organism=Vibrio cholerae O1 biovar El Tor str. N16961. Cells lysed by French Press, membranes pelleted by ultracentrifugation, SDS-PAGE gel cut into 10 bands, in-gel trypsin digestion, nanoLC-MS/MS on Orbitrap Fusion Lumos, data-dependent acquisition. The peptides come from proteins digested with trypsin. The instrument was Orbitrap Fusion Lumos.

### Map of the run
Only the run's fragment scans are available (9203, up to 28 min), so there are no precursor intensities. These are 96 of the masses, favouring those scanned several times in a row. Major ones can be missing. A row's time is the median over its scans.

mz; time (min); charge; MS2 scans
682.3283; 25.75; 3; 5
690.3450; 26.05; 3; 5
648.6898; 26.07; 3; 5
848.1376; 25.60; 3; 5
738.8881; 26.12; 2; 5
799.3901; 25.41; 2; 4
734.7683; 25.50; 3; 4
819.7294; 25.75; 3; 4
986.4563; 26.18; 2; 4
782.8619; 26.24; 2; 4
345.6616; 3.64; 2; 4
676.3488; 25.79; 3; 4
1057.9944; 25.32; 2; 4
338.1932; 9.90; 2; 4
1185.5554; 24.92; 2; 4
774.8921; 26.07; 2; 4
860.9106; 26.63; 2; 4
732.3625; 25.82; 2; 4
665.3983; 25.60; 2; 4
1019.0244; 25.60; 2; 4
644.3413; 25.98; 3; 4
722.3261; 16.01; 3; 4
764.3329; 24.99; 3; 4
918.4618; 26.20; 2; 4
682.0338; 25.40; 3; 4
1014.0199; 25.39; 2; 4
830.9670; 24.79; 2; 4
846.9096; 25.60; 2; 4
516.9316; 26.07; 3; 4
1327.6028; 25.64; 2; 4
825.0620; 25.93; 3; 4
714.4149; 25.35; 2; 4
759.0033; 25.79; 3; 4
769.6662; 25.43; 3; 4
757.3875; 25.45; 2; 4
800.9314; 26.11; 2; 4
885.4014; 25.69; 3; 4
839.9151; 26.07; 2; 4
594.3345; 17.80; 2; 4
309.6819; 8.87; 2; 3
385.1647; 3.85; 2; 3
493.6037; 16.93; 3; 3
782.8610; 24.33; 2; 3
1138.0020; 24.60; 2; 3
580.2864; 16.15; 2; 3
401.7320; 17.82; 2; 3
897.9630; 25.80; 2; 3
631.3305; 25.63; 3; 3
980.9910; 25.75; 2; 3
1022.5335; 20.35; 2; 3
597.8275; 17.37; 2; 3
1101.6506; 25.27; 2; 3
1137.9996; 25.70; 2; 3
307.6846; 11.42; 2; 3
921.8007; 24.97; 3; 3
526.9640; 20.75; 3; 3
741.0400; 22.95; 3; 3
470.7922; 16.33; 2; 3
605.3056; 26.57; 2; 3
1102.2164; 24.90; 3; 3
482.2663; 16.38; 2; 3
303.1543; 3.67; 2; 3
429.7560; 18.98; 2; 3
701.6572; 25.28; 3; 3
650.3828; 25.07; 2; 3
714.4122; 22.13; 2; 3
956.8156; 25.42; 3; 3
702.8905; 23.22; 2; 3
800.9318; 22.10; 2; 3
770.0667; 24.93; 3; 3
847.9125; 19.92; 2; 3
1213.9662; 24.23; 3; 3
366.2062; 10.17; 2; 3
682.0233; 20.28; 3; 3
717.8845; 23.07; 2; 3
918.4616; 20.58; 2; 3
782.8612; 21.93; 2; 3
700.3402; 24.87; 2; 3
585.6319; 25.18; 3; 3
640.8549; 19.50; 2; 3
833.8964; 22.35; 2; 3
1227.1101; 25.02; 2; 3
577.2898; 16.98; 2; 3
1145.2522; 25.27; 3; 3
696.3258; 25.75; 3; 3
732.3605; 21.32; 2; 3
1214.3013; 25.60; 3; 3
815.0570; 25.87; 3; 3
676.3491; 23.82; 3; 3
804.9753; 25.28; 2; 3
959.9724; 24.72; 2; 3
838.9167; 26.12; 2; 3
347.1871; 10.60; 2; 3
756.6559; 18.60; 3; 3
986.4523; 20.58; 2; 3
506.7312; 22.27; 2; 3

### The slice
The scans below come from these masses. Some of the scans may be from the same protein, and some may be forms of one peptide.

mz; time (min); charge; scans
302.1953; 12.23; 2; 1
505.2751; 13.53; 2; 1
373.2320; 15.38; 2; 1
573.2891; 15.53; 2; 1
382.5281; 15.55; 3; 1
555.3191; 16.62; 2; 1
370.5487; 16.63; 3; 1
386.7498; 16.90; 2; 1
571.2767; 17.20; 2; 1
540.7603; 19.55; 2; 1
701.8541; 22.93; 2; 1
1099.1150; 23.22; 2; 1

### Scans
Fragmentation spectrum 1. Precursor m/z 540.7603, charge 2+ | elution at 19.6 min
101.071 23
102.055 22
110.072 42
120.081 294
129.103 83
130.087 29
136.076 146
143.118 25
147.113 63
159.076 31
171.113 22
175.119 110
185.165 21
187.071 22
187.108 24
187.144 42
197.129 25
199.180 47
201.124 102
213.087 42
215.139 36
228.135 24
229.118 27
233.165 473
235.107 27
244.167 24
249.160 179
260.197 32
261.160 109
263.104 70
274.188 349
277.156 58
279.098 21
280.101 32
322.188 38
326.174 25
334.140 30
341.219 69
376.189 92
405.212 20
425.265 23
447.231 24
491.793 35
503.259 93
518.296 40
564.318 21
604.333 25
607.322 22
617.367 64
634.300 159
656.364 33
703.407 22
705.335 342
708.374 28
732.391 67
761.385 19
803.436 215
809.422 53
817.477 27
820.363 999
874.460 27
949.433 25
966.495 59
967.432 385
What each peak is:
| m/z | ion |
|---|---|
| 175.119 | y1 +R |
| 274.188 | y2 +V |
| 503.259 | y4 +ND |
| 634.300 | y5 +M |
| 705.335 | y6 +A |
| 820.363 | y7 +D |
| 967.432 | y8 +F |
| 261.160 | b2 +IF |
| 376.189 | b3 +D |
| 233.165 | a2 |
| 159.076 | internal DA-CO |
| 187.071 | internal DA |
| 235.107 | internal FD-CO |
| 263.104 | internal FD |
| 334.140 | internal FDA |
| 120.081 | immonium F |
Leading candidate: IFDAMNDVR
Match confidence: 0.99
Protein: Oxaloacetate decarboxylase, alpha subunit (VC_0550, Q9KUH1)

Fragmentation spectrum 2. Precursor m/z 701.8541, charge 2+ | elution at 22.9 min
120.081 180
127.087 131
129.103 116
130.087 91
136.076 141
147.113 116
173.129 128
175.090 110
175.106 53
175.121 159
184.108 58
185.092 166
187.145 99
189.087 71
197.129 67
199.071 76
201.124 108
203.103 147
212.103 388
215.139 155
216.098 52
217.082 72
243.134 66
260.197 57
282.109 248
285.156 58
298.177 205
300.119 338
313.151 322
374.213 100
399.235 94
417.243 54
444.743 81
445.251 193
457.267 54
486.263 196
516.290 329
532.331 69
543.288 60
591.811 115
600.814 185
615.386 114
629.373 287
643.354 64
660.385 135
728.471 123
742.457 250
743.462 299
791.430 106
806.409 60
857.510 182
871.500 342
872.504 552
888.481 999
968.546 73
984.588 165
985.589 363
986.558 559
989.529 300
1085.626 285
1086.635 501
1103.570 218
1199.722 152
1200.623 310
What each peak is:
| m/z | ion |
|---|---|
| 175.121 | y1 +R |
| 532.331 | y4 +MLL |
| 660.385 | y5 +Q |
| 791.430 | y6 +M |
| 888.481 | y7 +P |
| 444.743 | y7(2+) |
| 989.529 | y8 +T |
| 1103.570 | y9 +N |
| 1200.623 | y10 +P |
| 600.814 | y10(2+) |
| 643.354 | y5-NH3 |
| 486.263 | y8-H2O(2+) |
| 543.288 | y9-H2O(2+) |
| 591.811 | y10-H2O(2+) |
| 175.090 | a2 |
| 313.151 | internal PNT |
Leading candidate: AMPNTPMQMLLR
Match confidence: 0.99
Protein: Oxaloacetate decarboxylase, alpha subunit (VC_0550, Q9KUH1)
Further peaks fit a co-eluting peptide: TTLTLELIAAAQR, 2+, precursor 700.91. Ions: b2 203.103, y3 374.213, y4 445.251, y5 516.290, y6 629.373, y7 742.457, y8 871.500, y9 984.588, y10 1085.626

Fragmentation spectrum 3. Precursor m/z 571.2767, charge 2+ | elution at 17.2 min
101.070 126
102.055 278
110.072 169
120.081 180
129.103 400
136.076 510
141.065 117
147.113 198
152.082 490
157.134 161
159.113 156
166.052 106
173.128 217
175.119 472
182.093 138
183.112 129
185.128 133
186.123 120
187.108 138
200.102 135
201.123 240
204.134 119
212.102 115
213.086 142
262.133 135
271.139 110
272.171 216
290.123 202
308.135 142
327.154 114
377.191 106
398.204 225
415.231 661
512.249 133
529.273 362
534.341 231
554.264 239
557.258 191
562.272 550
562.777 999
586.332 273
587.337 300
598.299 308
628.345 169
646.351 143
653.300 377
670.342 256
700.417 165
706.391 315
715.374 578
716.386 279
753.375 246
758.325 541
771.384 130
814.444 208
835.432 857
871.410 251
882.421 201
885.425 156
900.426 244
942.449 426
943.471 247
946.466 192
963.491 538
What each peak is:
| m/z | ion |
|---|---|
| 175.119 | y1 +R |
| 272.171 | y2 +P |
| 598.299 | y4 +YY |
| 758.325 | y5 +C(+57.02) |
| 871.410 | y6 +L |
| 942.449 | y7 +A |
| 200.102 | b2 +QA |
| 271.139 | b3 +A |
| 182.093 | b2-H2O |
| 101.070 | a1 |
| 562.272 | p-H2O(2+) |
| 136.076 | immonium Y |
Leading candidate: QAALC(+57.02)YYPR
Match confidence: 0.99
Protein: DUF4381 domain-containing protein (VC_A0173, Q9KMZ3)

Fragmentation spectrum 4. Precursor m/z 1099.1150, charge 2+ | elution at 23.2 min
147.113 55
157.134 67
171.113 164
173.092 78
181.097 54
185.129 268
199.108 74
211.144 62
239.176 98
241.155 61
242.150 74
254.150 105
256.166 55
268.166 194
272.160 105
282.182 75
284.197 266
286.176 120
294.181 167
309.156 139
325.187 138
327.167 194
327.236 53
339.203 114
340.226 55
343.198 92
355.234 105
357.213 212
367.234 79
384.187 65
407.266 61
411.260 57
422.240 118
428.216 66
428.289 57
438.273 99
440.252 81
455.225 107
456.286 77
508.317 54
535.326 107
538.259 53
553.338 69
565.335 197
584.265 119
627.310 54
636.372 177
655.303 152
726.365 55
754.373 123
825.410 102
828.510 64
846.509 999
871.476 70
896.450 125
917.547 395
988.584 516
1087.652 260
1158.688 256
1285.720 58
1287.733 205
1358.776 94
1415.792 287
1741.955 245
What each peak is:
| m/z | ion |
|---|---|
| 147.113 | y1 +K |
| 294.181 | y2 +F |
| 407.266 | y3 +I |
| 508.317 | y4 +T |
| 565.335 | y5 +G |
| 636.372 | y6 +A |
| 846.509 | y8 +PL |
| 917.547 | y9 +A |
| 988.584 | y10 +A |
| 1087.652 | y11 +V |
| 1158.688 | y12 +A |
| 1287.733 | y13 +E |
| 1358.776 | y14 +A |
| 1415.792 | y15 +G |
| 1741.955 | y18 +PTQ |
| 871.476 | y18(2+) |
| 185.129 | b2 +LA |
| 284.197 | b3 +V |
| 355.234 | b4 +A |
| 456.286 | b5 +T |
| 553.338 | b6 +P |
| 438.273 | b5-H2O |
| 535.326 | b6-H2O |
| 157.134 | a2 |
| 428.289 | a5 |
| 171.113 | internal AV |
| 173.092 | internal AT |
| 181.097 | internal TP-H2O |
| 199.108 | internal TP |
| 211.144 | internal PL |
| 242.150 | internal AVA |
| 254.150 | internal VAT-H2O |
| 272.160 | internal VAT |
| 282.182 | internal APL |
| 309.156 | internal PTQ-H2O |
| 327.167 | internal PTQ |
| 339.203 | internal VAAP |
| 343.198 | internal AVAT |
| 384.187 | internal PTQG |
| 428.216 | internal TPTQ |
| 440.252 | internal PLAGT |
| 455.225 | internal PTQGA |
| 584.265 | internal PTQGAE |
Leading candidate: LAVATPTQGAEAVAAPLAGTIFK
Match confidence: 0.99
Protein: Oxaloacetate decarboxylase, alpha subunit (VC_0550, Q9KUH1)

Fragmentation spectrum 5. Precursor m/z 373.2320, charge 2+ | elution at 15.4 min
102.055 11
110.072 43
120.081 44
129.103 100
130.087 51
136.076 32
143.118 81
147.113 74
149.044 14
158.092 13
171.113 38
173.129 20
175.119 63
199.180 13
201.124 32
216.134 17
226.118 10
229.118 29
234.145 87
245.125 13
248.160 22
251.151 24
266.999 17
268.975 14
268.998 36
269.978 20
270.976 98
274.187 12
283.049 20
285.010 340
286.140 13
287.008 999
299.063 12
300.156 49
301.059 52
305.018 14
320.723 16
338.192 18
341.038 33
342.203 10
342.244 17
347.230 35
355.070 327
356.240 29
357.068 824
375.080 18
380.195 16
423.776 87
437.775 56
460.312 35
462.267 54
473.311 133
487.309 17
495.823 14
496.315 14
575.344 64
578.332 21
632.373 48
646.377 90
What each peak is:
| m/z | ion |
|---|---|
| 175.119 | y1 +R |
| 462.267 | y4 +TVS |
| 632.373 | y6 +GI |
| 171.113 | b2 +LG |
| 158.092 | y1-NH3 |
| 245.125 | y2-NH3 |
| 143.118 | a2 |
Leading candidate: LGITVSR
Match confidence: 0.90
Protein: Regulatory protein LuxO (luxO, O87455)

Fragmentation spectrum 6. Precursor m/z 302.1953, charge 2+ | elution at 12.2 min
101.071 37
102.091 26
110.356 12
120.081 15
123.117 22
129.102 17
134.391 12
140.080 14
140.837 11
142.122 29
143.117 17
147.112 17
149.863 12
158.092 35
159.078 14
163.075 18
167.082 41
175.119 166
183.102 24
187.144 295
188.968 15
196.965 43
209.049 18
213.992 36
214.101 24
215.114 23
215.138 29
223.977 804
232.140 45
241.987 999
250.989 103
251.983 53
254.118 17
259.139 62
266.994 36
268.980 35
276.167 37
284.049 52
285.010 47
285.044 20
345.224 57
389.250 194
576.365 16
What each peak is: no assignments
Leading candidate: no reliable match

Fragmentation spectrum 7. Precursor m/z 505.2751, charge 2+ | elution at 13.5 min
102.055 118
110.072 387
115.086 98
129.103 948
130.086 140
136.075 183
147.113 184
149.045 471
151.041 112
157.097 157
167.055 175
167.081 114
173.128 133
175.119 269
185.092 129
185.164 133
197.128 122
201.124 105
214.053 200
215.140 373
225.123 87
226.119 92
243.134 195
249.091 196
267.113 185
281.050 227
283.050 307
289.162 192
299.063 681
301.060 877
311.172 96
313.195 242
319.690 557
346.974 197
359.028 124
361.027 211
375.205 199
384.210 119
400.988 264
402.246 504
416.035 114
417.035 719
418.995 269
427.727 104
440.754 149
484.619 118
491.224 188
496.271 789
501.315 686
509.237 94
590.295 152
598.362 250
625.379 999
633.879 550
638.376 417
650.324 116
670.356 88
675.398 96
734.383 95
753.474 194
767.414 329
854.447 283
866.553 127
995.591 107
What each peak is:
| m/z | ion |
|---|---|
| 175.119 | y1 +R |
| 289.162 | y2 +N |
| 402.246 | y3 +I |
| 501.315 | y4 +V |
| 638.376 | y5 +H |
| 319.690 | y5(2+) |
| 767.414 | y6 +E |
| 384.210 | y6(2+) |
| 440.754 | y7(2+) +L |
| 243.134 | b2 +EL |
| 509.237 | b4 +EH |
| 375.205 | y6-H2O(2+) |
| 225.123 | b2-H2O |
| 491.224 | b4-H2O |
| 590.295 | b5-H2O |
| 102.055 | a1 |
| 215.140 | a2 |
| 496.271 | p-H2O(2+) |
| 110.072 | immonium H |
Leading candidate: ELEHVINR
Match confidence: 0.99
Protein: Regulatory protein LuxO (luxO, O87455)

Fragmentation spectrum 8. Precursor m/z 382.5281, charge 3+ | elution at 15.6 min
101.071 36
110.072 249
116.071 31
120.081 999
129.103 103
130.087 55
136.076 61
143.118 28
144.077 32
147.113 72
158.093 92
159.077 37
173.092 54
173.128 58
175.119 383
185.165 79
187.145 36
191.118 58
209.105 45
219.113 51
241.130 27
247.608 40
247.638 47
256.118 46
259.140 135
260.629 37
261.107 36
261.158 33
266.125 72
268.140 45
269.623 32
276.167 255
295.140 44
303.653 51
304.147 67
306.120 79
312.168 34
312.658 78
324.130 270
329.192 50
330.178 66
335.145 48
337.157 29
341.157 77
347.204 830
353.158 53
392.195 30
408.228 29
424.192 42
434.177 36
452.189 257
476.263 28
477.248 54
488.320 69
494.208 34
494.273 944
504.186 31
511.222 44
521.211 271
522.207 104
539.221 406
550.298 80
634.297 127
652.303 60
What each peak is:
| m/z | ion |
|---|---|
| 175.119 | y1 +R |
| 276.167 | y2 +T |
| 347.204 | y3 +A |
| 494.273 | y4 +F |
| 247.638 | y4(2+) |
| 324.130 | b3 +DAH |
| 452.189 | b4 +Q |
| 539.221 | b5 +S |
| 652.303 | b6 +L |
| 158.093 | y1-NH3 |
| 259.140 | y2-NH3 |
| 329.192 | y3-H2O |
| 330.178 | y3-NH3 |
| 476.263 | y4-H2O |
| 477.248 | y4-NH3 |
| 306.120 | b3-H2O |
| 434.177 | b4-H2O |
| 521.211 | b5-H2O |
| 261.107 | b5-H2O(2+) |
| 634.297 | b6-H2O |
| 159.077 | a2 |
| 424.192 | a4 |
| 511.222 | a5 |
| 173.092 | internal AT |
| 191.118 | internal FA-CO |
| 209.105 | internal AH |
| 219.113 | internal FA |
| 261.158 | internal LF |
| 266.125 | internal HQ |
| 335.145 | internal HQS-H2O |
| 353.158 | internal HQS |
| 101.071 | immonium Q |
| 110.072 | immonium H |
| 120.081 | immonium F |
Leading candidate: DAHQSLFATR
Match confidence: 0.99
Protein: Oxaloacetate decarboxylase, alpha subunit (VC_0550, Q9KUH1)

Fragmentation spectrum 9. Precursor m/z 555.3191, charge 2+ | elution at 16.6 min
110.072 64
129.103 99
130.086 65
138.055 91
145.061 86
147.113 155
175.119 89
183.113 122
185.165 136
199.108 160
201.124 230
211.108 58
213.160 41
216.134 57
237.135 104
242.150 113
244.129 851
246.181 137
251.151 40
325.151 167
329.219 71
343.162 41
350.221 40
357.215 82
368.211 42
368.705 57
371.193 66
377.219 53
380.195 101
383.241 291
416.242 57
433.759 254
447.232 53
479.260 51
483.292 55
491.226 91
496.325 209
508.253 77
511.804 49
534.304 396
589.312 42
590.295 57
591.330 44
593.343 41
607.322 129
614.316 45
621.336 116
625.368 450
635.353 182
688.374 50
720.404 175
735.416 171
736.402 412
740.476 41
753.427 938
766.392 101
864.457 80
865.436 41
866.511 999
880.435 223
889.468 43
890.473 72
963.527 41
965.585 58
What each peak is:
| m/z | ion |
|---|---|
| 147.113 | y1 +K |
| 246.181 | y2 +V |
| 383.241 | y3 +H |
| 496.325 | y4 +L |
| 625.368 | y5 +E |
| 753.427 | y6 +Q |
| 377.219 | y6(2+) |
| 866.511 | y7 +I |
| 433.759 | y7(2+) |
| 965.585 | y8 +V |
| 483.292 | y8(2+) |
| 511.804 | y9(2+) +G |
| 145.061 | b2 +SG |
| 244.129 | b3 +V |
| 357.215 | b4 +I |
| 614.316 | b6 +QE |
| 864.457 | b8 +LH |
| 963.527 | b9 +V |
| 129.103 | y1-H2O |
| 130.086 | y1-NH3 |
| 735.416 | y6-H2O |
| 736.402 | y6-NH3 |
| 368.211 | y6-H2O(2+) |
| 368.705 | y6-NH3(2+) |
| 216.134 | a3 |
| 329.219 | a4 |
| 185.165 | internal VI-CO |
| 213.160 | internal VI |
| 237.135 | internal HV |
| 242.150 | internal IQ |
| 251.151 | internal LH |
| 350.221 | internal LHV |
| 371.193 | internal IQE |
| 380.195 | internal ELH |
| 479.260 | internal ELHV |
| 508.253 | internal QELH |
| 110.072 | immonium H |
Leading candidate: SGVIQELHVK
Match confidence: 0.99
Protein: Oxaloacetate decarboxylase, alpha subunit (VC_0550, Q9KUH1)
Further peaks fit a co-eluting peptide: EVNMTPVYR, 2+, precursor 554.78. Ions: y1 175.119, b3 343.162, y4 534.304, y5 635.353, y6 766.392, y7 880.435

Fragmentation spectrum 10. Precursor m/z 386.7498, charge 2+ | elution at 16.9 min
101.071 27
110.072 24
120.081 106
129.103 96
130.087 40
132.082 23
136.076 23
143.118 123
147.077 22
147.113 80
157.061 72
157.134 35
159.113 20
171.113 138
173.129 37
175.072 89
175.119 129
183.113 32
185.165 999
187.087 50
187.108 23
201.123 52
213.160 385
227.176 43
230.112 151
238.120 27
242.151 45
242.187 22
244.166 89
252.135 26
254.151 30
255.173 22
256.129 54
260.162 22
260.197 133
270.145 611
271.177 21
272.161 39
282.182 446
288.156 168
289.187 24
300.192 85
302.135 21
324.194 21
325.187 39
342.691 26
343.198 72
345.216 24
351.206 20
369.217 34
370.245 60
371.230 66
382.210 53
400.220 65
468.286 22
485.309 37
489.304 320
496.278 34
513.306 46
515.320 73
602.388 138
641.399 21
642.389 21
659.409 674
What each peak is:
| m/z | ion |
|---|---|
| 147.113 | y1 +K |
| 260.197 | y2 +L |
| 489.304 | y4 +TQ |
| 602.388 | y5 +I |
| 659.409 | y6 +G |
| 171.113 | b2 +LG |
| 513.306 | b5 +ITQ |
| 129.103 | y1-H2O |
| 130.087 | y1-NH3 |
| 242.187 | y2-H2O |
| 370.245 | y3-H2O |
| 371.230 | y3-NH3 |
| 641.399 | y6-H2O |
| 642.389 | y6-NH3 |
| 496.278 | b5-NH3 |
| 143.118 | a2 |
| 485.309 | a5 |
| 254.151 | internal GIT-H2O |
| 272.161 | internal GIT |
| 325.187 | internal ITQ-H2O |
| 343.198 | internal ITQ |
| 400.220 | internal GITQ |
| 101.071 | immonium Q |
Leading candidate: LGITQLK
Match confidence: 0.90
Protein: Regulatory protein LuxO (luxO, O87455)

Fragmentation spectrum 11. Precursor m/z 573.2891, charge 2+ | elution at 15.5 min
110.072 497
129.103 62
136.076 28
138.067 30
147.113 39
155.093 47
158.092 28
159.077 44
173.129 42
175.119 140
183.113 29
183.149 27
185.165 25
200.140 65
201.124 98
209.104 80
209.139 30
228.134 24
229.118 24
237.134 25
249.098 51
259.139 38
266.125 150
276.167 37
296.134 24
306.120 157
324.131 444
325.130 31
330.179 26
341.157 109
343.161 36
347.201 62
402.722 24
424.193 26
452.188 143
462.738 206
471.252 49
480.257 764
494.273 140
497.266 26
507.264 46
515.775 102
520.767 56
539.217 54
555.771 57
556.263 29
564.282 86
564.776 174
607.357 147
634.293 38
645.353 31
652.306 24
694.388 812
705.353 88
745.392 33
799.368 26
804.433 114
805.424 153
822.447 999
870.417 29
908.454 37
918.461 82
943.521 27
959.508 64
Same neutral mass as scan 8, in a different charge state and at about the same time. Shared peaks include that scan's b3, b4, b5, b6, y1, y2, y3 and y4.
What each peak is:
| m/z | ion |
|---|---|
| 175.119 | y1 +R |
| 276.167 | y2 +T |
| 347.201 | y3 +A |
| 494.273 | y4 +F |
| 607.357 | y5 +L |
| 694.388 | y6 +S |
| 822.447 | y7 +Q |
| 959.508 | y8 +H |
| 480.257 | y8(2+) |
| 515.775 | y9(2+) +A |
| 324.131 | b3 +DAH |
| 452.188 | b4 +Q |
| 539.217 | b5 +S |
| 652.306 | b6 +L |
| 799.368 | b7 +F |
| 870.417 | b8 +A |
| 158.092 | y1-NH3 |
| 259.139 | y2-NH3 |
| 330.179 | y3-NH3 |
| 804.433 | y7-H2O |
| 805.424 | y7-NH3 |
| 402.722 | y7-H2O(2+) |
| 471.252 | y8-H2O(2+) |
| 507.264 | y9-NH3(2+) |
| 306.120 | b3-H2O |
| 634.293 | b6-H2O |
| 159.077 | a2 |
| 296.134 | a3 |
| 424.193 | a4 |
| 564.282 | p-H2O(2+) |
| 564.776 | p-NH3(2+) |
| 173.129 | internal SL-CO |
| 183.113 | internal SL-H2O |
| 201.124 | internal SL |
| 209.104 | internal AH |
| 266.125 | internal HQ |
| 110.072 | immonium H |
Leading candidate: DAHQSLFATR
Match confidence: 0.99
Protein: Oxaloacetate decarboxylase, alpha subunit (VC_0550, Q9KUH1)

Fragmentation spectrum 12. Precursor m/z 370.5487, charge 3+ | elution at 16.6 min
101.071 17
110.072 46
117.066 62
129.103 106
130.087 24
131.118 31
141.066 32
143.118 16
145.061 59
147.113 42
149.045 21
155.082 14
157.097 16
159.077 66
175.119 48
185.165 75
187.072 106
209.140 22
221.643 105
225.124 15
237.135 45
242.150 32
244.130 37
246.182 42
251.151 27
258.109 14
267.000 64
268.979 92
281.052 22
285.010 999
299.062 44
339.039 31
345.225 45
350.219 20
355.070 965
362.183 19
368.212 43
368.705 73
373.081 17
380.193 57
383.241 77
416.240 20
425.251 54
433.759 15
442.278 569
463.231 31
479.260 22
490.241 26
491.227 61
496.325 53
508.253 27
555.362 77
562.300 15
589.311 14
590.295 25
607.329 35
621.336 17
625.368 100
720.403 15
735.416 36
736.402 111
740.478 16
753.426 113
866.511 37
Same neutral mass as scan 9, at another charge and at about the same time. The peaks in common include that scan's y1, y2, y3, y4, y5, y6, y7 and y7(2+).
What each peak is:
| m/z | ion |
|---|---|
| 147.113 | y1 +K |
| 246.182 | y2 +V |
| 383.241 | y3 +H |
| 496.325 | y4 +L |
| 625.368 | y5 +E |
| 753.426 | y6 +Q |
| 866.511 | y7 +I |
| 433.759 | y7(2+) |
| 145.061 | b2 +SG |
| 244.130 | b3 +V |
| 129.103 | y1-H2O |
| 130.087 | y1-NH3 |
| 735.416 | y6-H2O |
| 736.402 | y6-NH3 |
| 368.212 | y6-H2O(2+) |
| 368.705 | y6-NH3(2+) |
| 117.066 | a2 |
| 101.071 | immonium Q |
| 110.072 | immonium H |
Leading candidate: SGVIQELHVK
Match confidence: 0.99
Protein: Oxaloacetate decarboxylase, alpha subunit (VC_0550, Q9KUH1)

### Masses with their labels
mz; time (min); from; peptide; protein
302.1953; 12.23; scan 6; unassigned; -
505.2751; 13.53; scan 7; ELEHVINR; luxO
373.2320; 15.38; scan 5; LGITVSR; luxO
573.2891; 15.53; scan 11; DAHQSLFATR; Oxaloacetate decarboxylase, alpha subunit (Q9KUH1)
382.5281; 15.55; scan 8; DAHQSLFATR; Oxaloacetate decarboxylase, alpha subunit (Q9KUH1)
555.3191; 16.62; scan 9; SGVIQELHVK; Oxaloacetate decarboxylase, alpha subunit (Q9KUH1)
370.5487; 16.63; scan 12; SGVIQELHVK; Oxaloacetate decarboxylase, alpha subunit (Q9KUH1)
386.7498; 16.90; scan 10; LGITQLK; luxO
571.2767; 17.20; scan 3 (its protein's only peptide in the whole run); QAALC(+57.02)YYPR; DUF4381 domain-containing protein (Q9KMZ3) (rests on one peptide)
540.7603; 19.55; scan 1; IFDAMNDVR; Oxaloacetate decarboxylase, alpha subunit (Q9KUH1)
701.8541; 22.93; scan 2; AMPNTPMQMLLR; Oxaloacetate decarboxylase, alpha subunit (Q9KUH1)
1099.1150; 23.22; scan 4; LAVATPTQGAEAVAAPLAGTIFK; Oxaloacetate decarboxylase, alpha subunit (Q9KUH1)

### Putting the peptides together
- Scans 1, 2, 4, 8, 9, 11 and 12: 5 peptides of Oxaloacetate decarboxylase, alpha subunit (VC_0550, Q9KUH1). These scans cover residues 16-25, 75-86, 118-126, 519-541 and 573-582 of its 597 residues.
- Scans 5, 7 and 10: 3 peptides of Regulatory protein LuxO (luxO, O87455). These scans cover residues 387-393, 413-420 and 516-522 of its 530 residues.